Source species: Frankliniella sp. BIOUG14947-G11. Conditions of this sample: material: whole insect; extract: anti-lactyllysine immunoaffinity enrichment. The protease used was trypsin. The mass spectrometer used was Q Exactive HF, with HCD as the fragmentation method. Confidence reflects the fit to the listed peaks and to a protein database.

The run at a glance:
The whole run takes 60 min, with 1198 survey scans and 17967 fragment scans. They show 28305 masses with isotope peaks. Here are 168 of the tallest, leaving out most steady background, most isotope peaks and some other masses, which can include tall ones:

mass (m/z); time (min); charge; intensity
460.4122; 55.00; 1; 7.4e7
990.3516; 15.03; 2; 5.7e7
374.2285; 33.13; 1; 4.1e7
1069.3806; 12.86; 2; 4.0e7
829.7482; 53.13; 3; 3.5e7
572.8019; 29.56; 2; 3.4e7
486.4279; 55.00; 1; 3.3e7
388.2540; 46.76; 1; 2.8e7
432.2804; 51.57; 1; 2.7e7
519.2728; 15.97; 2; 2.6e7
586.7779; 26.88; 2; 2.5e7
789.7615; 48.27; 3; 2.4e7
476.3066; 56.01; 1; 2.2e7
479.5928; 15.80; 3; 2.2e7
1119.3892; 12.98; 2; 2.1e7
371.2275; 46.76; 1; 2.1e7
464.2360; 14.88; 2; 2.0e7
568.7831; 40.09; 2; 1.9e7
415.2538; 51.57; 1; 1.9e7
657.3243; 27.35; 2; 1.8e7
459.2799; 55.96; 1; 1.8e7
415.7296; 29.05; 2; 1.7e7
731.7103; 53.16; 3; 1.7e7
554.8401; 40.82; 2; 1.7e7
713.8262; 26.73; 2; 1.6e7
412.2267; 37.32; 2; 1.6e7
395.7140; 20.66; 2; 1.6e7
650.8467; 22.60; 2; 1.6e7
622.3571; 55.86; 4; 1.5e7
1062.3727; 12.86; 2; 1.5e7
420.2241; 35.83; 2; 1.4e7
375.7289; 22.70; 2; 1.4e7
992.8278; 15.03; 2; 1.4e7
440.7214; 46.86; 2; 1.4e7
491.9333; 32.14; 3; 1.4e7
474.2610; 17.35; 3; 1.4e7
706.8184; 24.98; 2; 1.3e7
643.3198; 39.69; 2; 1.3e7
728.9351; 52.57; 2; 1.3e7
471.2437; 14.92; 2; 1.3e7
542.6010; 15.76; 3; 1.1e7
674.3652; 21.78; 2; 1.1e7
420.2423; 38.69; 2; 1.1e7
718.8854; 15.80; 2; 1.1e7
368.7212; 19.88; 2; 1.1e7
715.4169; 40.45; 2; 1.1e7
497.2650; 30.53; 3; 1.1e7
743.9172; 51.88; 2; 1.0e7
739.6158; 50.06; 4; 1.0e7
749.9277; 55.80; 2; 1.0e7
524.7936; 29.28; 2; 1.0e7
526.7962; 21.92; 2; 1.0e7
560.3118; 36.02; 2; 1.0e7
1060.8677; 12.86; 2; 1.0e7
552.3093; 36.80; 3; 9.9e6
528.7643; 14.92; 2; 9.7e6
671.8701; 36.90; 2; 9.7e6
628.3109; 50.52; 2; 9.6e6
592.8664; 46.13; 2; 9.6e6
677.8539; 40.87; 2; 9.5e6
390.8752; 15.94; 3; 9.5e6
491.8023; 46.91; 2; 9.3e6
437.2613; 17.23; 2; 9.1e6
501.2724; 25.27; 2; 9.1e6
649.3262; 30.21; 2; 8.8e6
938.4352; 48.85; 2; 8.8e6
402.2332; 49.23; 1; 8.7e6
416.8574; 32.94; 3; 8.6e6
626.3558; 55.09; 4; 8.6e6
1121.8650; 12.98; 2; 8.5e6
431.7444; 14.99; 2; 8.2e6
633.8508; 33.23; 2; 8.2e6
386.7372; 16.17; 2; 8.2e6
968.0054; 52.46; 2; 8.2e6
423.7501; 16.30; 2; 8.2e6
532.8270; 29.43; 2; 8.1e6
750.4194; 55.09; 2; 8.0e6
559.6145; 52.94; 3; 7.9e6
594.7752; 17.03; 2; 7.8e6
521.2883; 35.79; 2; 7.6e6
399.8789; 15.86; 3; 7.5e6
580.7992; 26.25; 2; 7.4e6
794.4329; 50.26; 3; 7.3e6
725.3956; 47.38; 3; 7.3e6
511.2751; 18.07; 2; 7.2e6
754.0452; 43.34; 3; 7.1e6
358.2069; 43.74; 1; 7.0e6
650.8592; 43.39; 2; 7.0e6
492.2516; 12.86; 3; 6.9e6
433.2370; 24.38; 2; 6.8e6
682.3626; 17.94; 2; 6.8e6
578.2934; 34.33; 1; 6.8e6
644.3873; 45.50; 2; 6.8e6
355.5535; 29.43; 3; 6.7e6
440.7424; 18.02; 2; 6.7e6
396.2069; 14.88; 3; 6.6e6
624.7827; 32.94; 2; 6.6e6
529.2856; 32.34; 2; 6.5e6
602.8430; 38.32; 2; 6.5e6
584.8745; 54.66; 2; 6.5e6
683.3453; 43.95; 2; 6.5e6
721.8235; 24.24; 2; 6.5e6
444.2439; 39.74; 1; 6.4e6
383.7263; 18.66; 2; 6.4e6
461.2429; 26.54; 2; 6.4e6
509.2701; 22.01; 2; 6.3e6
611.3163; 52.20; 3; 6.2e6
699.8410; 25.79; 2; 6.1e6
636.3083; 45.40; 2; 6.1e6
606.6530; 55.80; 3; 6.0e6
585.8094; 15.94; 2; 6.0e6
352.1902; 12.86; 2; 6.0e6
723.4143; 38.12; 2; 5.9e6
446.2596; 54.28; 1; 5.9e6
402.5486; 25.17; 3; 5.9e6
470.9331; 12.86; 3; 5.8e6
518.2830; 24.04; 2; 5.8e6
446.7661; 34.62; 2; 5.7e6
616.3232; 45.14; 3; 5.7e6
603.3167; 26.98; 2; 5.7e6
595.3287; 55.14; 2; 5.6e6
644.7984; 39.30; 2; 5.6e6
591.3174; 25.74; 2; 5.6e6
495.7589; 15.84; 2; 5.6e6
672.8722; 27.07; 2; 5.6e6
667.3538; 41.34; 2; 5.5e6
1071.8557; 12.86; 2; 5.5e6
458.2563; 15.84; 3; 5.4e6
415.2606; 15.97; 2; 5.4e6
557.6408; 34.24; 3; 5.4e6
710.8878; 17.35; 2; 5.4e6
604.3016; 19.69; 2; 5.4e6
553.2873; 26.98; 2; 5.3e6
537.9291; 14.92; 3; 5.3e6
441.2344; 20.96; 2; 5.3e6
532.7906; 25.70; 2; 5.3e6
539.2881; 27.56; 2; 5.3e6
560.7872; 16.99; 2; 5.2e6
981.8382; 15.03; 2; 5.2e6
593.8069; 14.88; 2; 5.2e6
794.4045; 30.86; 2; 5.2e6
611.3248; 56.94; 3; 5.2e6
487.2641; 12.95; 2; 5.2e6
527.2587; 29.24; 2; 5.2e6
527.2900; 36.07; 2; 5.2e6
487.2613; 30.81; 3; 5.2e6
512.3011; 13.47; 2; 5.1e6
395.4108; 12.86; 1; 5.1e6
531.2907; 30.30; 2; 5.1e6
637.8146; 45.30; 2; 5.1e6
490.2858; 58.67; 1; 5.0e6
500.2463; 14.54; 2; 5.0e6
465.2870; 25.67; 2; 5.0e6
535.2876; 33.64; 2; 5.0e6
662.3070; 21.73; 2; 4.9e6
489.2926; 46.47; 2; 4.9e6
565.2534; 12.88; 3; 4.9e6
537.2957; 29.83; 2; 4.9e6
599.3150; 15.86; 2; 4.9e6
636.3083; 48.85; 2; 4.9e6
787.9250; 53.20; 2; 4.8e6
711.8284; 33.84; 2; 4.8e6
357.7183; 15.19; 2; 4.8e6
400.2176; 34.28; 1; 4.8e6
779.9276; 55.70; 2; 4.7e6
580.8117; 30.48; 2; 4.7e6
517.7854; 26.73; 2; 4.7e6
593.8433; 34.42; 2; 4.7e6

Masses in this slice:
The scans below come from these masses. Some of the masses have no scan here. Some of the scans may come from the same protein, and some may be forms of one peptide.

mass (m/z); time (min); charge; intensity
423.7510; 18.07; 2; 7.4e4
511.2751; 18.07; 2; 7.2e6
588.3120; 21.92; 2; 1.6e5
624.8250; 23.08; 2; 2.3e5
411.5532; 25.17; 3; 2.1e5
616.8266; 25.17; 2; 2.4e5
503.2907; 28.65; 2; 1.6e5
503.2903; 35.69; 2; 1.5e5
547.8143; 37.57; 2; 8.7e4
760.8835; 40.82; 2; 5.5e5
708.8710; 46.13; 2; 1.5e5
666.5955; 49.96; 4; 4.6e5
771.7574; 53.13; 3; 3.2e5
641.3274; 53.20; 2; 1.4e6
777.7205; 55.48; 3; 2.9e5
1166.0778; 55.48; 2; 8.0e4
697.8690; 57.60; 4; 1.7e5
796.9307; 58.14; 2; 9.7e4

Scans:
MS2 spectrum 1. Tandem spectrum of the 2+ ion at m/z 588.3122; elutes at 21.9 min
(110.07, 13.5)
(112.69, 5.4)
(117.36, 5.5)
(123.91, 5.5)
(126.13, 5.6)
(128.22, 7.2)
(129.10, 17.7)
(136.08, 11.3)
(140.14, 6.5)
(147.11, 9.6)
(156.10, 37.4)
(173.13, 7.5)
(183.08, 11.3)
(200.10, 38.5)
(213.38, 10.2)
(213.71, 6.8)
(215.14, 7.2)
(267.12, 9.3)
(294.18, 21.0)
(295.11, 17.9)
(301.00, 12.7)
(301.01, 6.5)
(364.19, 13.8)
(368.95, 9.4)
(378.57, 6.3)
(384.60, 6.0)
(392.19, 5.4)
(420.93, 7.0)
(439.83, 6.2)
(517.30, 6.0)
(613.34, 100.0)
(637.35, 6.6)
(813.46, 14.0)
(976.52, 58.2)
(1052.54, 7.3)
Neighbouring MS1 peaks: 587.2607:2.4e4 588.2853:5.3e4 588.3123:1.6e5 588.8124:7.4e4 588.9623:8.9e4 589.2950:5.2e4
Possible sequences:
* AQYK(lac)PGQGVR - 0.40
From: TEP1-F (LOC113203201, A0A6J1RXP8, Frankliniella occidentalis), if the peptide is right
Peak identities:
(110.07, 13.5) <unknown>
(112.69, 5.4) <unknown>
(117.36, 5.5) <unknown>
(123.91, 5.5) <unknown>
(126.13, 5.6) <unknown>
(128.22, 7.2) <unknown>
(129.10, 17.7) <unknown>
(136.08, 11.3) <Y immonium>
(140.14, 6.5) <unknown>
(147.11, 9.6) <unknown>
(156.10, 37.4) <unknown>
(173.13, 7.5) <unknown>
(183.08, 11.3) <b2-NH3>
(200.10, 38.5) <b2>
(213.38, 10.2) <unknown>
(213.71, 6.8) <unknown>
(215.14, 7.2) <unknown>
(267.12, 9.3) <unknown>
(294.18, 21.0) <unknown>
(295.11, 17.9) <unknown>
(301.00, 12.7) <unknown>
(301.01, 6.5) <unknown>
(364.19, 13.8) <int YK(lac)>
(368.95, 9.4) <unknown>
(378.57, 6.3) <unknown>
(384.60, 6.0) <unknown>
(392.19, 5.4) <unknown>
(420.93, 7.0) <unknown>
(439.83, 6.2) <unknown>
(517.30, 6.0) <unknown>
(613.34, 100.0) <y6>
(637.35, 6.6) <unknown>
(813.46, 14.0) <y7>
(976.52, 58.2) <y8>
(1052.54, 7.3) <unknown>

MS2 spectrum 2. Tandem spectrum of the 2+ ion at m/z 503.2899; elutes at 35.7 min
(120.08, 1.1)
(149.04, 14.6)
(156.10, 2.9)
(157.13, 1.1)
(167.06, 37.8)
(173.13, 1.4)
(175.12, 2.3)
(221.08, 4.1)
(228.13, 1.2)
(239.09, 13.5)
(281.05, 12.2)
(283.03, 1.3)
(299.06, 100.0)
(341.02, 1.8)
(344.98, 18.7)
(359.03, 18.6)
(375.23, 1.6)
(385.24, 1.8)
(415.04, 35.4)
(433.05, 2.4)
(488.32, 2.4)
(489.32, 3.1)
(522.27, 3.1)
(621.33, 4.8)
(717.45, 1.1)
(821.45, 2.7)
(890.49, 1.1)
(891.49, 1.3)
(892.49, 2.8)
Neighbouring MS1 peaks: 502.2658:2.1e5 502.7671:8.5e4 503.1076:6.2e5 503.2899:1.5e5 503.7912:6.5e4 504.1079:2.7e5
Possible sequences:
* LAK(lac)VFAER - 0.40
From: Ferrochelatase (LOC113211879, A0A6J1SZC7, Frankliniella occidentalis), if the peptide is right
Peak identities:
(120.08, 1.1) <F immonium>
(149.04, 14.6) <unknown>
(156.10, 2.9) <unknown>
(157.13, 1.1) <a2>
(167.06, 37.8) <unknown>
(173.13, 1.4) <unknown>
(175.12, 2.3) <y1>
(221.08, 4.1) <unknown>
(228.13, 1.2) <unknown>
(239.09, 13.5) <unknown>
(281.05, 12.2) <unknown>
(283.03, 1.3) <unknown>
(299.06, 100.0) <unknown>
(341.02, 1.8) <unknown>
(344.98, 18.7) <unknown>
(359.03, 18.6) <unknown>
(375.23, 1.6) <unknown>
(385.24, 1.8) <b3>
(415.04, 35.4) <unknown>
(433.05, 2.4) <unknown>
(488.32, 2.4) <unknown>
(489.32, 3.1) <unknown>
(522.27, 3.1) <y4>
(621.33, 4.8) <y5>
(717.45, 1.1) <unknown>
(821.45, 2.7) <y6>
(890.49, 1.1) <unknown>
(891.49, 1.3) <unknown>
(892.49, 2.8) <y7>

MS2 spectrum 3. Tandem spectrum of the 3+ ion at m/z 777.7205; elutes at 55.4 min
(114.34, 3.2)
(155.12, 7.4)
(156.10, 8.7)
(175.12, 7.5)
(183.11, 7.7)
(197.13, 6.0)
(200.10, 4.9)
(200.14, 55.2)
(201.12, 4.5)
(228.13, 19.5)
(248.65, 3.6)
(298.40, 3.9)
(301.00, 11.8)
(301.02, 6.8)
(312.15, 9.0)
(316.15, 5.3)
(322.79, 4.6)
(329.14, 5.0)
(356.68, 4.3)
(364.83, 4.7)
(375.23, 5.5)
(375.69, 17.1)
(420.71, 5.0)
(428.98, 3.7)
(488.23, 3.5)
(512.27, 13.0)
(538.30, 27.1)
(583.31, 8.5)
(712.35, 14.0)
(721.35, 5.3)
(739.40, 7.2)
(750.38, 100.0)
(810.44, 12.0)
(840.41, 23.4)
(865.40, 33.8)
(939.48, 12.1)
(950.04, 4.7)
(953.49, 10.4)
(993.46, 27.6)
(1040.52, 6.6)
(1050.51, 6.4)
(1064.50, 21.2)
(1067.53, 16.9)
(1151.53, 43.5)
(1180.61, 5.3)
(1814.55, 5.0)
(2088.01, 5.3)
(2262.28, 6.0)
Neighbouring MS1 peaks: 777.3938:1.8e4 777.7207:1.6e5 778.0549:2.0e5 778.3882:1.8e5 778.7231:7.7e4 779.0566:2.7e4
Possible sequences:
* NLPVDK(lac)AEQISAQDPDYSIR - 0.85
From: Catalase (CAT, A0A2S0BZC1, Frankliniella occidentalis)
Peak identities:
(114.34, 3.2) <unknown>
(155.12, 7.4) <unknown>
(156.10, 8.7) <unknown>
(175.12, 7.5) <y1>
(183.11, 7.7) <int IS-H2O>
(197.13, 6.0) <int PV>
(200.10, 4.9) <int AQ>
(200.14, 55.2) <a2>
(201.12, 4.5) <int IS>
(228.13, 19.5) <b2>
(248.65, 3.6) <unknown>
(298.40, 3.9) <unknown>
(301.00, 11.8) <unknown>
(301.02, 6.8) <unknown>
(312.15, 9.0) <int PVD>
(316.15, 5.3) <int DK(lac)>
(322.79, 4.6) <unknown>
(329.14, 5.0) <int AEQ>
(356.68, 4.3) <unknown>
(364.83, 4.7) <unknown>
(375.23, 5.5) <y3>
(375.69, 17.1) <y6++>
(420.71, 5.0) <unknown>
(428.98, 3.7) <unknown>
(488.23, 3.5) <y8-H2O++>
(512.27, 13.0) <int PVDK(lac)>
(538.30, 27.1) <y4>
(583.31, 8.5) <int PVDK(lac)A>
(712.35, 14.0) <int PVDK(lac)AE>
(721.35, 5.3) <unknown>
(739.40, 7.2) <b6>
(750.38, 100.0) <y6>
(810.44, 12.0) <b7>
(840.41, 23.4) <unknown>
(865.40, 33.8) <y7>
(939.48, 12.1) <b8>
(950.04, 4.7) <unknown>
(953.49, 10.4) <unknown>
(993.46, 27.6) <y8>
(1040.52, 6.6) <unknown>
(1050.51, 6.4) <b9-NH3>
(1064.50, 21.2) <y9>
(1067.53, 16.9) <b9>
(1151.53, 43.5) <y10>
(1180.61, 5.3) <b10>
(1814.55, 5.0) <unknown>
(2088.01, 5.3) <unknown>
(2262.28, 6.0) <unknown>

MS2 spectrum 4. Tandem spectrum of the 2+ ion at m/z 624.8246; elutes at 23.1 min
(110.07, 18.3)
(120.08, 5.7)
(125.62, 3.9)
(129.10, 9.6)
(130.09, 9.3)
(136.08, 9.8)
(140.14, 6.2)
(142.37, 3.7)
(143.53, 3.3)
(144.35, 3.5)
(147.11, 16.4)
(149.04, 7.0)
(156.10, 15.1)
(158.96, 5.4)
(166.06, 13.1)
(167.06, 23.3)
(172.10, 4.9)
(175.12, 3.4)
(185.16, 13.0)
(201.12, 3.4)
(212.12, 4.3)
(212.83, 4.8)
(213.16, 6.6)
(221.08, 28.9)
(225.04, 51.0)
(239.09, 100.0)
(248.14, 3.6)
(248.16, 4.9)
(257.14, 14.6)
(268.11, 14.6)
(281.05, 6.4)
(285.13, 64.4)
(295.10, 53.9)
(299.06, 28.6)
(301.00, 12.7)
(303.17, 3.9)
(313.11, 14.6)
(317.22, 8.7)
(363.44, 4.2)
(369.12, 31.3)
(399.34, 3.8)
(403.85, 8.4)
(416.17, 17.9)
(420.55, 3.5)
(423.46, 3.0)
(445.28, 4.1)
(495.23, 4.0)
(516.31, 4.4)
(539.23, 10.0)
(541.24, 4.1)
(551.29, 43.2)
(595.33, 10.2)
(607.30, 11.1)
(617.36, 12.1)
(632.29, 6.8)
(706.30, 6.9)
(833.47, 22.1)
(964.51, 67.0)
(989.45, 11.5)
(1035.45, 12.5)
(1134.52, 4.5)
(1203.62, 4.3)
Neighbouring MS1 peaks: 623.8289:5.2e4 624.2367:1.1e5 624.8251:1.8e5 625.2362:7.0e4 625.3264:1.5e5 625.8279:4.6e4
Possible sequences:
* FHM(ox)K(lac)TAQGIK - 0.90
From: Catalase (CAT, A0A2S0BZC1, Frankliniella occidentalis)
Peak identities:
(110.07, 18.3) <H immonium>
(120.08, 5.7) <F immonium>
(125.62, 3.9) <unknown>
(129.10, 9.6) <y1-H2O>
(130.09, 9.3) <y1-NH3>
(136.08, 9.8) <unknown>
(140.14, 6.2) <unknown>
(142.37, 3.7) <unknown>
(143.53, 3.3) <unknown>
(144.35, 3.5) <unknown>
(147.11, 16.4) <y1>
(149.04, 7.0) <unknown>
(156.10, 15.1) <unknown>
(158.96, 5.4) <unknown>
(166.06, 13.1) <unknown>
(167.06, 23.3) <unknown>
(172.10, 4.9) <unknown>
(175.12, 3.4) <unknown>
(185.16, 13.0) <unknown>
(201.12, 3.4) <unknown>
(212.12, 4.3) <unknown>
(212.83, 4.8) <unknown>
(213.16, 6.6) <unknown>
(221.08, 28.9) <unknown>
(225.04, 51.0) <unknown>
(239.09, 100.0) <unknown>
(248.14, 3.6) <unknown>
(248.16, 4.9) <unknown>
(257.14, 14.6) <a2>
(268.11, 14.6) <unknown>
(281.05, 6.4) <unknown>
(285.13, 64.4) <b2>
(295.10, 53.9) <unknown>
(299.06, 28.6) <unknown>
(301.00, 12.7) <unknown>
(303.17, 3.9) <unknown>
(313.11, 14.6) <unknown>
(317.22, 8.7) <y3>
(363.44, 4.2) <unknown>
(369.12, 31.3) <unknown>
(399.34, 3.8) <unknown>
(403.85, 8.4) <unknown>
(416.17, 17.9) <unknown>
(420.55, 3.5) <unknown>
(423.46, 3.0) <unknown>
(445.28, 4.1) <y4>
(495.23, 4.0) <b8++>
(516.31, 4.4) <y5>
(539.23, 10.0) <unknown>
(541.24, 4.1) <unknown>
(551.29, 43.2) <y9++>
(595.33, 10.2) <unknown>
(607.30, 11.1) <unknown>
(617.36, 12.1) <y6>
(632.29, 6.8) <b4>
(706.30, 6.9) <unknown>
(833.47, 22.1) <unknown>
(964.51, 67.0) <y8>
(989.45, 11.5) <b8>
(1035.45, 12.5) <unknown>
(1134.52, 4.5) <unknown>
(1203.62, 4.3) <unknown>

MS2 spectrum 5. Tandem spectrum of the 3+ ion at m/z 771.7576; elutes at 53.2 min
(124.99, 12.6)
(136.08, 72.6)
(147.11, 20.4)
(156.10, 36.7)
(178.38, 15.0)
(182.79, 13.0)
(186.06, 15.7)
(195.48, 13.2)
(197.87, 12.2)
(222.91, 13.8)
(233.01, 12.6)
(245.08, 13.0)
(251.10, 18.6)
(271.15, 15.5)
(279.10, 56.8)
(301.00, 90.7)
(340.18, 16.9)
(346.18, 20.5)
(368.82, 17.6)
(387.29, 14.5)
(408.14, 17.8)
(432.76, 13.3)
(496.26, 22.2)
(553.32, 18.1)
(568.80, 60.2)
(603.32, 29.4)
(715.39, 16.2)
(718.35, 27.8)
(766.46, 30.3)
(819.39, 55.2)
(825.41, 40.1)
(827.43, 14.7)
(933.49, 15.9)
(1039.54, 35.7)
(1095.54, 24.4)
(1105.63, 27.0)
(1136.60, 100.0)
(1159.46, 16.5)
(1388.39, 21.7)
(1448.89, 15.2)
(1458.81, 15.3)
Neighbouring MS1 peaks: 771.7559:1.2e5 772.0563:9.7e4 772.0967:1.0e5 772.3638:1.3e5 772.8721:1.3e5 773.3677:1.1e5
Possible sequences:
* LRPTVQAPLEIYITDGK(lac)GNR - 0.40
From: TEP1-F (LOC113203201, A0A6J1RXP8, Frankliniella occidentalis), if the peptide is right
Peak identities:
(124.99, 12.6) <unknown>
(136.08, 72.6) <Y immonium>
(147.11, 20.4) <unknown>
(156.10, 36.7) <unknown>
(178.38, 15.0) <unknown>
(182.79, 13.0) <unknown>
(186.06, 15.7) <unknown>
(195.48, 13.2) <unknown>
(197.87, 12.2) <unknown>
(222.91, 13.8) <unknown>
(233.01, 12.6) <unknown>
(245.08, 13.0) <unknown>
(251.10, 18.6) <unknown>
(271.15, 15.5) <unknown>
(279.10, 56.8) <unknown>
(301.00, 90.7) <unknown>
(340.18, 16.9) <int PLE>
(346.18, 20.5) <y3>
(368.82, 17.6) <unknown>
(387.29, 14.5) <unknown>
(408.14, 17.8) <unknown>
(432.76, 13.3) <unknown>
(496.26, 22.2) <unknown>
(553.32, 18.1) <b10++>
(568.80, 60.2) <unknown>
(603.32, 29.4) <y5>
(715.39, 16.2) <unknown>
(718.35, 27.8) <y6>
(766.46, 30.3) <b7>
(819.39, 55.2) <y7>
(825.41, 40.1) <unknown>
(827.43, 14.7) <unknown>
(933.49, 15.9) <unknown>
(1039.54, 35.7) <unknown>
(1095.54, 24.4) <y9>
(1105.63, 27.0) <b10>
(1136.60, 100.0) <unknown>
(1159.46, 16.5) <unknown>
(1388.39, 21.7) <unknown>
(1448.89, 15.2) <unknown>
(1458.81, 15.3) <unknown>

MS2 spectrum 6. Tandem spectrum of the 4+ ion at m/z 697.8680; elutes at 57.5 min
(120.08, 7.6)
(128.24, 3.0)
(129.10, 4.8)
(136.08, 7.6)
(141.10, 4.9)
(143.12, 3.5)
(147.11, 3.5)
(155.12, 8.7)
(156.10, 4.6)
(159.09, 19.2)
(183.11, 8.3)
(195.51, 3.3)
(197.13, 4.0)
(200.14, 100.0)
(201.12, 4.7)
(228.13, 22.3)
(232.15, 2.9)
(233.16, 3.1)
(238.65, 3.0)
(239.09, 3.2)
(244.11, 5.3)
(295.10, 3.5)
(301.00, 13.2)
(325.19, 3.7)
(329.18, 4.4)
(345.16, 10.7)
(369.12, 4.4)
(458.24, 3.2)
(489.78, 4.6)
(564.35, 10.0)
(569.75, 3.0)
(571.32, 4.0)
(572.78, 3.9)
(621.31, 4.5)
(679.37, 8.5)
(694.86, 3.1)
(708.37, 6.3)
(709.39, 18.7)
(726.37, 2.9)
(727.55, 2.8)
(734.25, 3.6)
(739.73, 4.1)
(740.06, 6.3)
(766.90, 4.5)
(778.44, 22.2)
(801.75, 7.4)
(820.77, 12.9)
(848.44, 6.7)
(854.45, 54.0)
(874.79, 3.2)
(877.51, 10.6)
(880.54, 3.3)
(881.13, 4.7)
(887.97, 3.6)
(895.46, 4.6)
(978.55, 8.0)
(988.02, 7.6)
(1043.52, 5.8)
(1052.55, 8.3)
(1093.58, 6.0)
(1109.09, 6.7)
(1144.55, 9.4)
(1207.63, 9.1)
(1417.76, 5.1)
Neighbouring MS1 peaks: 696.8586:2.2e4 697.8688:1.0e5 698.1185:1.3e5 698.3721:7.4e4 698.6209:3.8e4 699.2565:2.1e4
Possible sequences: no reliable match

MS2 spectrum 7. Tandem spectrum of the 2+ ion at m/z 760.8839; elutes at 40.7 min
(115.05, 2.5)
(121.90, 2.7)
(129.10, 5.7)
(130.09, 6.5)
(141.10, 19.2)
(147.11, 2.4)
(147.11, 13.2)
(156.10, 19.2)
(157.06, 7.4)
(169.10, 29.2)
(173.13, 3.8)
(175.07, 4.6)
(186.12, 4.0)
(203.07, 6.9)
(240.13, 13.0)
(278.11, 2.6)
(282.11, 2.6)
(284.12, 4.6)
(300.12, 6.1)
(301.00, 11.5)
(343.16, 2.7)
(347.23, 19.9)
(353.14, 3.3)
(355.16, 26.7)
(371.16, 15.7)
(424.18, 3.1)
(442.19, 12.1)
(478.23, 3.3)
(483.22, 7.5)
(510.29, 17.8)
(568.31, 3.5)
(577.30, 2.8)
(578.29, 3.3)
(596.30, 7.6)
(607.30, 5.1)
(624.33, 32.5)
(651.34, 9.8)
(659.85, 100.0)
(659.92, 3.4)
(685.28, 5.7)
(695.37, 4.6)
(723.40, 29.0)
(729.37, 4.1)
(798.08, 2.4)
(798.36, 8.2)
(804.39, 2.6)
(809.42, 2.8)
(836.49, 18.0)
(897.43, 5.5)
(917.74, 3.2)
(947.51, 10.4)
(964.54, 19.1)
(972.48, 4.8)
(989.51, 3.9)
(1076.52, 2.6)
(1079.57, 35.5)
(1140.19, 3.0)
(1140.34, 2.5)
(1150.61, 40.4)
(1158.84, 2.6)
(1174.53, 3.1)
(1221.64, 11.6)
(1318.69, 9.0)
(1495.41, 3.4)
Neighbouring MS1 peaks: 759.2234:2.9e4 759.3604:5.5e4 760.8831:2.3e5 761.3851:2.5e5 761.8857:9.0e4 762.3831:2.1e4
Possible sequences:
* SDPAADQLVNYK(lac)K - 0.90
From: Catalase (CAT, A0A2S0BZC1, Frankliniella occidentalis)
Peak identities:
(115.05, 2.5) <unknown>
(121.90, 2.7) <unknown>
(129.10, 5.7) <y1-H2O>
(130.09, 6.5) <y1-NH3>
(141.10, 19.2) <int PA-CO>
(147.11, 2.4) <unknown>
(147.11, 13.2) <y1>
(156.10, 19.2) <unknown>
(157.06, 7.4) <unknown>
(169.10, 29.2) <int PA>
(173.13, 3.8) <unknown>
(175.07, 4.6) <a2>
(186.12, 4.0) <unknown>
(203.07, 6.9) <b2>
(240.13, 13.0) <int PAA>
(278.11, 2.6) <int NY>
(282.11, 2.6) <b3-H2O>
(284.12, 4.6) <int DPA>
(300.12, 6.1) <b3>
(301.00, 11.5) <unknown>
(343.16, 2.7) <a4>
(347.23, 19.9) <y2>
(353.14, 3.3) <b4-H2O>
(355.16, 26.7) <int DPAA>
(371.16, 15.7) <b4>
(424.18, 3.1) <b5-H2O>
(442.19, 12.1) <b5>
(478.23, 3.3) <int NYK(lac)>
(483.22, 7.5) <int PAADQ>
(510.29, 17.8) <y3>
(568.31, 3.5) <unknown>
(577.30, 2.8) <int VNYK(lac)>
(578.29, 3.3) <unknown>
(596.30, 7.6) <int PAADQL>
(607.30, 5.1) <y4-NH3>
(624.33, 32.5) <y4>
(651.34, 9.8) <y11-NH3++>
(659.85, 100.0) <y11++>
(659.92, 3.4) <unknown>
(685.28, 5.7) <b7>
(695.37, 4.6) <unknown>
(723.40, 29.0) <y5>
(729.37, 4.1) <unknown>
(798.08, 2.4) <unknown>
(798.36, 8.2) <b8>
(804.39, 2.6) <unknown>
(809.42, 2.8) <unknown>
(836.49, 18.0) <y6>
(897.43, 5.5) <b9>
(917.74, 3.2) <unknown>
(947.51, 10.4) <y7-NH3>
(964.54, 19.1) <y7>
(972.48, 4.8) <unknown>
(989.51, 3.9) <unknown>
(1076.52, 2.6) <unknown>
(1079.57, 35.5) <y8>
(1140.19, 3.0) <unknown>
(1140.34, 2.5) <unknown>
(1150.61, 40.4) <y9>
(1158.84, 2.6) <unknown>
(1174.53, 3.1) <b11>
(1221.64, 11.6) <y10>
(1318.69, 9.0) <y11>
(1495.41, 3.4) <unknown>

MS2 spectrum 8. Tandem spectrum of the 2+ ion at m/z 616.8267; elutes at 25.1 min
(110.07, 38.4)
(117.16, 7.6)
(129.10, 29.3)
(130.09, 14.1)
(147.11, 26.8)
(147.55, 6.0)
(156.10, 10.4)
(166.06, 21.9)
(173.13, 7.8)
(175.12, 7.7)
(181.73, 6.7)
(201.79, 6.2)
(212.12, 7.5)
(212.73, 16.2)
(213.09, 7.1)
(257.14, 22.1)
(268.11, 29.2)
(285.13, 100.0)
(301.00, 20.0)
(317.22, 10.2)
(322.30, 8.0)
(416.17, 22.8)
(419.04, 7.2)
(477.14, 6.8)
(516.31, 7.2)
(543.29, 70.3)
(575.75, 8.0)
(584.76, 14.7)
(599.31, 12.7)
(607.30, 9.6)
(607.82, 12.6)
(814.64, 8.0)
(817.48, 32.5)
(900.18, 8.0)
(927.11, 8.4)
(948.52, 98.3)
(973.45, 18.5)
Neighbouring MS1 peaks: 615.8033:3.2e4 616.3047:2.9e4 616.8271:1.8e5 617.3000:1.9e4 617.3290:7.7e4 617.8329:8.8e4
Relative to scan 4, this peptide measures about 16.00 Da lighter. The peaks in common include scan 4's b2, y1, y3 and y5. Shifted by that mass, divided by the ion's charge: scan 4's b8 to 973.45, y8 to 948.52, y9++ to 543.29.
Possible sequences:
* FHMK(lac)TAQGIK - 0.90
From: Catalase (CAT, A0A2S0BZC1, Frankliniella occidentalis)
Peak identities:
(110.07, 38.4) <H immonium>
(117.16, 7.6) <unknown>
(129.10, 29.3) <y1-H2O>
(130.09, 14.1) <y1-NH3>
(147.11, 26.8) <y1>
(147.55, 6.0) <unknown>
(156.10, 10.4) <unknown>
(166.06, 21.9) <unknown>
(173.13, 7.8) <unknown>
(175.12, 7.7) <unknown>
(181.73, 6.7) <unknown>
(201.79, 6.2) <unknown>
(212.12, 7.5) <unknown>
(212.73, 16.2) <unknown>
(213.09, 7.1) <unknown>
(257.14, 22.1) <a2>
(268.11, 29.2) <unknown>
(285.13, 100.0) <b2>
(301.00, 20.0) <unknown>
(317.22, 10.2) <y3>
(322.30, 8.0) <unknown>
(416.17, 22.8) <b3>
(419.04, 7.2) <unknown>
(477.14, 6.8) <unknown>
(516.31, 7.2) <y5>
(543.29, 70.3) <y9++>
(575.75, 8.0) <unknown>
(584.76, 14.7) <unknown>
(599.31, 12.7) <unknown>
(607.30, 9.6) <unknown>
(607.82, 12.6) <precursor-H2O++>
(814.64, 8.0) <unknown>
(817.48, 32.5) <y7>
(900.18, 8.0) <unknown>
(927.11, 8.4) <unknown>
(948.52, 98.3) <y8>
(973.45, 18.5) <b8>

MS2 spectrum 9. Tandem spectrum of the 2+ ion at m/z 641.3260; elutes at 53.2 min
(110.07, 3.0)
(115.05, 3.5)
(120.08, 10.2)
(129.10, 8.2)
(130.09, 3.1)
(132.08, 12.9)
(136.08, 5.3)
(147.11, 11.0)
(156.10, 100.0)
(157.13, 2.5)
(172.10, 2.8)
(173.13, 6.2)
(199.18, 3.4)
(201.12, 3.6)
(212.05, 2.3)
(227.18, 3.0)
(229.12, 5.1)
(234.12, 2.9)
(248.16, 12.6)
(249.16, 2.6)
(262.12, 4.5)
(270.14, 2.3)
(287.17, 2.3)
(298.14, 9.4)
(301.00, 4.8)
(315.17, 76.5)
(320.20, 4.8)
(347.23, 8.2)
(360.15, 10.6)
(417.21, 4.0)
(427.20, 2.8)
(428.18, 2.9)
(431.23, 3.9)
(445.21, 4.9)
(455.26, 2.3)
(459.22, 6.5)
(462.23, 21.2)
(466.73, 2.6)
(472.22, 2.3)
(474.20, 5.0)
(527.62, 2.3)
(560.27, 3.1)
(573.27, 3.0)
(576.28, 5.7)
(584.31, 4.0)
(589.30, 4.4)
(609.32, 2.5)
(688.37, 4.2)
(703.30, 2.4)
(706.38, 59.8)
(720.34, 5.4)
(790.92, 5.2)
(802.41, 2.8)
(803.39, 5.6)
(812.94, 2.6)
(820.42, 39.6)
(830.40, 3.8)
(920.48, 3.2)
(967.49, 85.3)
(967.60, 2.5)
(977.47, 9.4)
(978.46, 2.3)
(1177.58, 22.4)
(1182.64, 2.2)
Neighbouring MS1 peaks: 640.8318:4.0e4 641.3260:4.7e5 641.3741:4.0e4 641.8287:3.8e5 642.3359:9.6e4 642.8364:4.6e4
Possible sequences:
* NK(lac)FNPFDVTK - 0.90
From: Catalase (CAT, A0A2S0BZC1, Frankliniella occidentalis)
Peak identities:
(110.07, 3.0) <unknown>
(115.05, 3.5) <unknown>
(120.08, 10.2) <F immonium>
(129.10, 8.2) <y1-H2O>
(130.09, 3.1) <y1-NH3>
(132.08, 12.9) <unknown>
(136.08, 5.3) <unknown>
(147.11, 11.0) <y1>
(156.10, 100.0) <unknown>
(157.13, 2.5) <unknown>
(172.10, 2.8) <unknown>
(173.13, 6.2) <int VT-CO>
(199.18, 3.4) <unknown>
(201.12, 3.6) <int VT>
(212.05, 2.3) <unknown>
(227.18, 3.0) <unknown>
(229.12, 5.1) <unknown>
(234.12, 2.9) <int FN-CO>
(248.16, 12.6) <y2>
(249.16, 2.6) <unknown>
(262.12, 4.5) <int FN>
(270.14, 2.3) <unknown>
(287.17, 2.3) <a2>
(298.14, 9.4) <b2-NH3>
(301.00, 4.8) <unknown>
(315.17, 76.5) <b2>
(320.20, 4.8) <unknown>
(347.23, 8.2) <y3>
(360.15, 10.6) <int PFD>
(417.21, 4.0) <unknown>
(427.20, 2.8) <unknown>
(428.18, 2.9) <unknown>
(431.23, 3.9) <unknown>
(445.21, 4.9) <b3-NH3>
(455.26, 2.3) <unknown>
(459.22, 6.5) <int PFDV>
(462.23, 21.2) <b3>
(466.73, 2.6) <unknown>
(472.22, 2.3) <unknown>
(474.20, 5.0) <int NPFD>
(527.62, 2.3) <unknown>
(560.27, 3.1) <int PFDVT>
(573.27, 3.0) <unknown>
(576.28, 5.7) <b4>
(584.31, 4.0) <y9++>
(589.30, 4.4) <unknown>
(609.32, 2.5) <y5>
(688.37, 4.2) <y6-H2O>
(703.30, 2.4) <unknown>
(706.38, 59.8) <y6>
(720.34, 5.4) <unknown>
(790.92, 5.2) <unknown>
(802.41, 2.8) <y7-H2O>
(803.39, 5.6) <y7-NH3>
(812.94, 2.6) <unknown>
(820.42, 39.6) <y7>
(830.40, 3.8) <unknown>
(920.48, 3.2) <unknown>
(967.49, 85.3) <y8>
(967.60, 2.5) <unknown>
(977.47, 9.4) <unknown>
(978.46, 2.3) <unknown>
(1177.58, 22.4) <unknown>
(1182.64, 2.2) <unknown>

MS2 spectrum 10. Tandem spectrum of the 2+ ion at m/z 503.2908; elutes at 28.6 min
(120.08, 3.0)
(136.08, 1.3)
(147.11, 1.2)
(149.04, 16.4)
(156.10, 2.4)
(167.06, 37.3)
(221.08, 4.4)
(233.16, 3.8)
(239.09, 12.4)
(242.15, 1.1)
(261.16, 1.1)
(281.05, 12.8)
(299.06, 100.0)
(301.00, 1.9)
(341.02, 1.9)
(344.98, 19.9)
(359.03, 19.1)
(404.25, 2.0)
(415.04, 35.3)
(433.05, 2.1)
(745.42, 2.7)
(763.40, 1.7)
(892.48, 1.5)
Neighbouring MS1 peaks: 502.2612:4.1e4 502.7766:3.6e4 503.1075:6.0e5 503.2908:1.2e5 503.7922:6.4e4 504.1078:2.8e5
Possible sequences:
* LFNQVGK(lac)K - 0.40
From: Catalase (CAT, A0A2S0BZC1, Frankliniella occidentalis), if the peptide is right
Peak identities:
(120.08, 3.0) <F immonium>
(136.08, 1.3) <unknown>
(147.11, 1.2) <y1>
(149.04, 16.4) <unknown>
(156.10, 2.4) <unknown>
(167.06, 37.3) <unknown>
(221.08, 4.4) <unknown>
(233.16, 3.8) <a2>
(239.09, 12.4) <unknown>
(242.15, 1.1) <unknown>
(261.16, 1.1) <b2>
(281.05, 12.8) <unknown>
(299.06, 100.0) <unknown>
(301.00, 1.9) <unknown>
(341.02, 1.9) <unknown>
(344.98, 19.9) <unknown>
(359.03, 19.1) <unknown>
(404.25, 2.0) <y3>
(415.04, 35.3) <unknown>
(433.05, 2.1) <unknown>
(745.42, 2.7) <y6>
(763.40, 1.7) <unknown>
(892.48, 1.5) <y7>

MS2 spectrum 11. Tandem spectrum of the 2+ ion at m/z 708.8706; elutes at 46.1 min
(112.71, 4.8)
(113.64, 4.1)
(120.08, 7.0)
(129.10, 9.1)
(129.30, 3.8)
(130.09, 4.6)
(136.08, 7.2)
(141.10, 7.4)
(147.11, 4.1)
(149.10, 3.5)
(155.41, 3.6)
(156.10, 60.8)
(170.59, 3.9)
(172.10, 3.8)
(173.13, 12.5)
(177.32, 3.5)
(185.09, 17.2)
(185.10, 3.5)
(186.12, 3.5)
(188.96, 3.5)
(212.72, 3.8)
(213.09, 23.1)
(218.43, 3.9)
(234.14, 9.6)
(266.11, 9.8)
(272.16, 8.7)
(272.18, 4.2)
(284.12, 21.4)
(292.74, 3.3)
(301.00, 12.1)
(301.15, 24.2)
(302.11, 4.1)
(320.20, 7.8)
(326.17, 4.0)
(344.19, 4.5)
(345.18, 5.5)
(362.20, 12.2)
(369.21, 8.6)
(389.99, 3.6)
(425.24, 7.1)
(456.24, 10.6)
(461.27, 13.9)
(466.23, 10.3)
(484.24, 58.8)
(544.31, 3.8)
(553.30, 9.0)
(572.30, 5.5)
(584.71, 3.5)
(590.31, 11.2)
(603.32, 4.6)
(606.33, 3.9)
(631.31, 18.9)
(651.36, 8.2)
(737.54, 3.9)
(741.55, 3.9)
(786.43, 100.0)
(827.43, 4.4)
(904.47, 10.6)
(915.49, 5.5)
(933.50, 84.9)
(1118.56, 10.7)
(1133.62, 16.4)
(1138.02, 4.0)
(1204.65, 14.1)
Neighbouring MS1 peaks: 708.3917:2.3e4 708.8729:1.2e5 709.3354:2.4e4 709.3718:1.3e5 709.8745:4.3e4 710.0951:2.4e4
Possible sequences:
* DPAK(lac)FPVEVQSK - 0.90
From: Flavin reductase (NADPH) isoform X1 (LOC113215946, A0A6J1TI42, Frankliniella occidentalis)
Peak identities:
(112.71, 4.8) <unknown>
(113.64, 4.1) <unknown>
(120.08, 7.0) <F immonium>
(129.10, 9.1) <y1-H2O>
(129.30, 3.8) <unknown>
(130.09, 4.6) <y1-NH3>
(136.08, 7.2) <unknown>
(141.10, 7.4) <unknown>
(147.11, 4.1) <y1>
(149.10, 3.5) <unknown>
(155.41, 3.6) <unknown>
(156.10, 60.8) <unknown>
(170.59, 3.9) <unknown>
(172.10, 3.8) <unknown>
(173.13, 12.5) <unknown>
(177.32, 3.5) <unknown>
(185.09, 17.2) <a2>
(185.10, 3.5) <unknown>
(186.12, 3.5) <unknown>
(188.96, 3.5) <unknown>
(212.72, 3.8) <unknown>
(213.09, 23.1) <b2>
(218.43, 3.9) <unknown>
(234.14, 9.6) <y2>
(266.11, 9.8) <b3-H2O>
(272.16, 8.7) <int AK(lac)>
(272.18, 4.2) <unknown>
(284.12, 21.4) <b3>
(292.74, 3.3) <unknown>
(301.00, 12.1) <unknown>
(301.15, 24.2) <unknown>
(302.11, 4.1) <unknown>
(320.20, 7.8) <unknown>
(326.17, 4.0) <int PVE>
(344.19, 4.5) <y3-H2O>
(345.18, 5.5) <y3-NH3>
(362.20, 12.2) <y3>
(369.21, 8.6) <int PAK(lac)>
(389.99, 3.6) <unknown>
(425.24, 7.1) <int PVEV>
(456.24, 10.6) <a4>
(461.27, 13.9) <y4>
(466.23, 10.3) <b4-H2O>
(484.24, 58.8) <b4>
(544.31, 3.8) <int K(lac)FPV>
(553.30, 9.0) <int PVEVQ>
(572.30, 5.5) <y5-H2O>
(584.71, 3.5) <unknown>
(590.31, 11.2) <y5>
(603.32, 4.6) <unknown>
(606.33, 3.9) <unknown>
(631.31, 18.9) <b5>
(651.36, 8.2) <y11++>
(737.54, 3.9) <unknown>
(741.55, 3.9) <unknown>
(786.43, 100.0) <y7>
(827.43, 4.4) <b7>
(904.47, 10.6) <unknown>
(915.49, 5.5) <y8-H2O>
(933.50, 84.9) <y8>
(1118.56, 10.7) <unknown>
(1133.62, 16.4) <y9>
(1138.02, 4.0) <unknown>
(1204.65, 14.1) <y10>

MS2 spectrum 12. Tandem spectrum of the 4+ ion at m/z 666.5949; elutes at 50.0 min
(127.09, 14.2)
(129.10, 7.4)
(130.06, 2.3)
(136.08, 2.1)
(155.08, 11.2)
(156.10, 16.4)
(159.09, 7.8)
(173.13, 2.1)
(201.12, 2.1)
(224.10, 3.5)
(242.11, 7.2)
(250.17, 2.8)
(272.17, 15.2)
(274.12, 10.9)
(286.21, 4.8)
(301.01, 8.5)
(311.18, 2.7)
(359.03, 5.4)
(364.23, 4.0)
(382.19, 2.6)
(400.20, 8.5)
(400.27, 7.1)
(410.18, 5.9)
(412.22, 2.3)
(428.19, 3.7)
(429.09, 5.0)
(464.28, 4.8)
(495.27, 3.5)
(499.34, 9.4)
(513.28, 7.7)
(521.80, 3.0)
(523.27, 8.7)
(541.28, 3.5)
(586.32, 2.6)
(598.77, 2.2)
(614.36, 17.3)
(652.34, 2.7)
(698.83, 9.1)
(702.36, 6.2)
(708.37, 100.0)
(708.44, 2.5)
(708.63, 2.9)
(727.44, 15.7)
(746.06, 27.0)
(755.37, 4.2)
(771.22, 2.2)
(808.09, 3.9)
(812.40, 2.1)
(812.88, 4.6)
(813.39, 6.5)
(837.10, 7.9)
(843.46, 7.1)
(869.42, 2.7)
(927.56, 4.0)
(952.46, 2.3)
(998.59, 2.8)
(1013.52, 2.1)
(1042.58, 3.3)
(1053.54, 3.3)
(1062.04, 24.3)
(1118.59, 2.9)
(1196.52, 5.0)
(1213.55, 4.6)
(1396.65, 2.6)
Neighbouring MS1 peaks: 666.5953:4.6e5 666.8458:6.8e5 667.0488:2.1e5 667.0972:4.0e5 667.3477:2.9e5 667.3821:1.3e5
Possible sequences:
* GPSWLPGRPWTGAEEDK(lac)IDVKPR - 0.90
From: Alkylglycerol monooxygenase (LOC113208554, A0A6J1SKC4, Frankliniella occidentalis)
Peak identities:
(127.09, 14.2) <a2>
(129.10, 7.4) <unknown>
(130.06, 2.3) <unknown>
(136.08, 2.1) <unknown>
(155.08, 11.2) <b2>
(156.10, 16.4) <unknown>
(159.09, 7.8) <W immonium>
(173.13, 2.1) <unknown>
(201.12, 2.1) <unknown>
(224.10, 3.5) <b3-H2O>
(242.11, 7.2) <b3>
(250.17, 2.8) <y4++>
(272.17, 15.2) <y2>
(274.12, 10.9) <int SW>
(286.21, 4.8) <unknown>
(301.01, 8.5) <unknown>
(311.18, 2.7) <int PGR>
(359.03, 5.4) <unknown>
(364.23, 4.0) <y6++>
(382.19, 2.6) <unknown>
(400.20, 8.5) <a4>
(400.27, 7.1) <y3>
(410.18, 5.9) <b4-H2O>
(412.22, 2.3) <unknown>
(428.19, 3.7) <b4>
(429.09, 5.0) <unknown>
(464.28, 4.8) <y7++>
(495.27, 3.5) <unknown>
(499.34, 9.4) <y4>
(513.28, 7.7) <y8-NH3++>
(521.80, 3.0) <y8++>
(523.27, 8.7) <b5-H2O>
(541.28, 3.5) <b5>
(586.32, 2.6) <y9++>
(598.77, 2.2) <unknown>
(614.36, 17.3) <y5>
(652.34, 2.7) <unknown>
(698.83, 9.1) <unknown>
(702.36, 6.2) <unknown>
(708.37, 100.0) <y18+++>
(708.44, 2.5) <unknown>
(708.63, 2.9) <unknown>
(727.44, 15.7) <y6>
(746.06, 27.0) <y19+++>
(755.37, 4.2) <b20+++>
(771.22, 2.2) <unknown>
(808.09, 3.9) <y20+++>
(812.40, 2.1) <unknown>
(812.88, 4.6) <unknown>
(813.39, 6.5) <unknown>
(837.10, 7.9) <y21+++>
(843.46, 7.1) <unknown>
(869.42, 2.7) <unknown>
(927.56, 4.0) <y7>
(952.46, 2.3) <unknown>
(998.59, 2.8) <unknown>
(1013.52, 2.1) <y17++>
(1042.58, 3.3) <y8>
(1053.54, 3.3) <y18-NH3++>
(1062.04, 24.3) <y18++>
(1118.59, 2.9) <y19++>
(1196.52, 5.0) <unknown>
(1213.55, 4.6) <unknown>
(1396.65, 2.6) <unknown>

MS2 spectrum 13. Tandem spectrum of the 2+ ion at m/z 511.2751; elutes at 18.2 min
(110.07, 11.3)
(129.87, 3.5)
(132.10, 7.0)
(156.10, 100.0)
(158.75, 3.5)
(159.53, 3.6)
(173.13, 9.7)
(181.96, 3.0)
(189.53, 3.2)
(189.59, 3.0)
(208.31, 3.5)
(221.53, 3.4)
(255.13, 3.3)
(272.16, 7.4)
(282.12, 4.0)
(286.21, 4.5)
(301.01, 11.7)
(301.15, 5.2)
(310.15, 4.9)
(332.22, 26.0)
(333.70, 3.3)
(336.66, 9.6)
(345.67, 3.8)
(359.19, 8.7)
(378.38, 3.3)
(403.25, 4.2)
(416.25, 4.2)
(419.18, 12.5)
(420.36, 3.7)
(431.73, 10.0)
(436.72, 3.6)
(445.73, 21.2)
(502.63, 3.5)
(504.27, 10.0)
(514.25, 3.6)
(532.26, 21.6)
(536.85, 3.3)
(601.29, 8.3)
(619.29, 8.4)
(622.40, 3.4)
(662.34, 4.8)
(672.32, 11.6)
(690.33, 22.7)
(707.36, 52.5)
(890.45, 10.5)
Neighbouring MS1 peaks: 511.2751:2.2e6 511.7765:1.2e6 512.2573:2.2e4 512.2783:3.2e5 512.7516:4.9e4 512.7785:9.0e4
Possible sequences:
* HGSHISAK(lac)I - 0.90
From: Catalase (CAT, A0A2S0BZC1, Frankliniella occidentalis)
Peak identities:
(110.07, 11.3) <H immonium>
(129.87, 3.5) <unknown>
(132.10, 7.0) <y1>
(156.10, 100.0) <unknown>
(158.75, 3.5) <unknown>
(159.53, 3.6) <unknown>
(173.13, 9.7) <unknown>
(181.96, 3.0) <unknown>
(189.53, 3.2) <unknown>
(189.59, 3.0) <unknown>
(208.31, 3.5) <unknown>
(221.53, 3.4) <unknown>
(255.13, 3.3) <unknown>
(272.16, 7.4) <int AK(lac)>
(282.12, 4.0) <b3>
(286.21, 4.5) <unknown>
(301.01, 11.7) <unknown>
(301.15, 5.2) <b6-H2O++>
(310.15, 4.9) <b6++>
(332.22, 26.0) <y2>
(333.70, 3.3) <unknown>
(336.66, 9.6) <b7-H2O++>
(345.67, 3.8) <b7++>
(359.19, 8.7) <int SAK(lac)>
(378.38, 3.3) <unknown>
(403.25, 4.2) <y3>
(416.25, 4.2) <unknown>
(419.18, 12.5) <b4>
(420.36, 3.7) <unknown>
(431.73, 10.0) <unknown>
(436.72, 3.6) <b8-H2O++>
(445.73, 21.2) <b8++>
(502.63, 3.5) <unknown>
(504.27, 10.0) <a5>
(514.25, 3.6) <b5-H2O>
(532.26, 21.6) <b5>
(536.85, 3.3) <unknown>
(601.29, 8.3) <b6-H2O>
(619.29, 8.4) <b6>
(622.40, 3.4) <unknown>
(662.34, 4.8) <a7>
(672.32, 11.6) <b7-H2O>
(690.33, 22.7) <b7>
(707.36, 52.5) <unknown>
(890.45, 10.5) <b8>

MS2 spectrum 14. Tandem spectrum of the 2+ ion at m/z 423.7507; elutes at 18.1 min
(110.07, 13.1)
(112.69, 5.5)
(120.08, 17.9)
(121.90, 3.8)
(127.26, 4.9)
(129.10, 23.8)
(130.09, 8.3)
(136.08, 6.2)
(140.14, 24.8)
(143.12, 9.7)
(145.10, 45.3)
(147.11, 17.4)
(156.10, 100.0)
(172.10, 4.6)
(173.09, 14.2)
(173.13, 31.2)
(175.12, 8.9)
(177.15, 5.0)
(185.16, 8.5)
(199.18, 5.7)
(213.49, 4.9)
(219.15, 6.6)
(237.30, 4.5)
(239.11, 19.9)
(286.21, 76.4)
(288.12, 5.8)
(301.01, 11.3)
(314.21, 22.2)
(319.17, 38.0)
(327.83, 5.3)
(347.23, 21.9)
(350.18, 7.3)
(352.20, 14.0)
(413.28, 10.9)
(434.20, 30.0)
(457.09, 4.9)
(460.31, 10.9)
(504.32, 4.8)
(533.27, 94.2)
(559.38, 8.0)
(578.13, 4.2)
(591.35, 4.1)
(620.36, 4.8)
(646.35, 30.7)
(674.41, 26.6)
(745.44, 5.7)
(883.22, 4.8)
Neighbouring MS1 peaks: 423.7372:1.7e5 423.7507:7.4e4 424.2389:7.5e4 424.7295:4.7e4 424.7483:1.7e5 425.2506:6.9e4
Possible sequences:
* TADVIK(lac)K - 0.90
From: Ferrochelatase (LOC113211879, A0A6J1SZC7, Frankliniella occidentalis)
Peak identities:
(110.07, 13.1) <unknown>
(112.69, 5.5) <unknown>
(120.08, 17.9) <unknown>
(121.90, 3.8) <unknown>
(127.26, 4.9) <unknown>
(129.10, 23.8) <y1-H2O>
(130.09, 8.3) <y1-NH3>
(136.08, 6.2) <unknown>
(140.14, 24.8) <unknown>
(143.12, 9.7) <unknown>
(145.10, 45.3) <a2>
(147.11, 17.4) <y1>
(156.10, 100.0) <unknown>
(172.10, 4.6) <unknown>
(173.09, 14.2) <b2>
(173.13, 31.2) <unknown>
(175.12, 8.9) <unknown>
(177.15, 5.0) <unknown>
(185.16, 8.5) <unknown>
(199.18, 5.7) <unknown>
(213.49, 4.9) <unknown>
(219.15, 6.6) <unknown>
(237.30, 4.5) <unknown>
(239.11, 19.9) <unknown>
(286.21, 76.4) <unknown>
(288.12, 5.8) <b3>
(301.01, 11.3) <unknown>
(314.21, 22.2) <unknown>
(319.17, 38.0) <unknown>
(327.83, 5.3) <unknown>
(347.23, 21.9) <y2>
(350.18, 7.3) <unknown>
(352.20, 14.0) <unknown>
(413.28, 10.9) <unknown>
(434.20, 30.0) <unknown>
(457.09, 4.9) <unknown>
(460.31, 10.9) <y3>
(504.32, 4.8) <unknown>
(533.27, 94.2) <unknown>
(559.38, 8.0) <y4>
(578.13, 4.2) <unknown>
(591.35, 4.1) <unknown>
(620.36, 4.8) <unknown>
(646.35, 30.7) <unknown>
(674.41, 26.6) <y5>
(745.44, 5.7) <y6>
(883.22, 4.8) <unknown>

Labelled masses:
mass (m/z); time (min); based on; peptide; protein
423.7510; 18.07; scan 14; TADVIK(lac)K; Ferrochelatase (A0A6J1SZC7)
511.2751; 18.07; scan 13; HGSHISAK(lac)I; CAT
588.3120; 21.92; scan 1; AQYK(lac)PGQGVR (only a guess); TEP1-F (A0A6J1RXP8), if the peptide is right
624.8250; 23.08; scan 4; FHM(ox)K(lac)TAQGIK; CAT
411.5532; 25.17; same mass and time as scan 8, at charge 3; FHMK(lac)TAQGIK; CAT
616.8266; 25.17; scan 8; FHMK(lac)TAQGIK; CAT
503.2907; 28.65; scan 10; LFNQVGK(lac)K (only a guess); CAT, if the peptide is right
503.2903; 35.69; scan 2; LAK(lac)VFAER (only a guess); Ferrochelatase (A0A6J1SZC7), if the peptide is right
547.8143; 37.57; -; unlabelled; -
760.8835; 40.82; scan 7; SDPAADQLVNYK(lac)K; CAT
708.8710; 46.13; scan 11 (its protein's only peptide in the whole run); DPAK(lac)FPVEVQSK; Flavin reductase (NADPH) isoform X1 (A0A6J1TI42) (rests on one peptide)
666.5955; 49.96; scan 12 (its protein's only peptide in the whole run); GPSWLPGRPWTGAEEDK(lac)IDVKPR; Alkylglycerol monooxygenase (A0A6J1SKC4) (rests on one peptide)
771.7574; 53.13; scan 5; LRPTVQAPLEIYITDGK(lac)GNR (only a guess); TEP1-F (A0A6J1RXP8), if the peptide is right
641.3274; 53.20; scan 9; NK(lac)FNPFDVTK; CAT
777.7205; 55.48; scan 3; NLPVDK(lac)AEQISAQDPDYSIR; CAT
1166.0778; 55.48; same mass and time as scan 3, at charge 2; NLPVDK(lac)AEQISAQDPDYSIR; CAT
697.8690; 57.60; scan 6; unlabelled; -
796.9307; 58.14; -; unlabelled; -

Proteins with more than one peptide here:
- Scans 3, 4, 7, 8, 9 and 13: 5 peptides of Catalase (CAT, A0A2S0BZC1, Frankliniella occidentalis). These scans cover residues 5-17, 232-261, 290-299 and 498-506 of its 506 residues. Scan 10 may belong here too.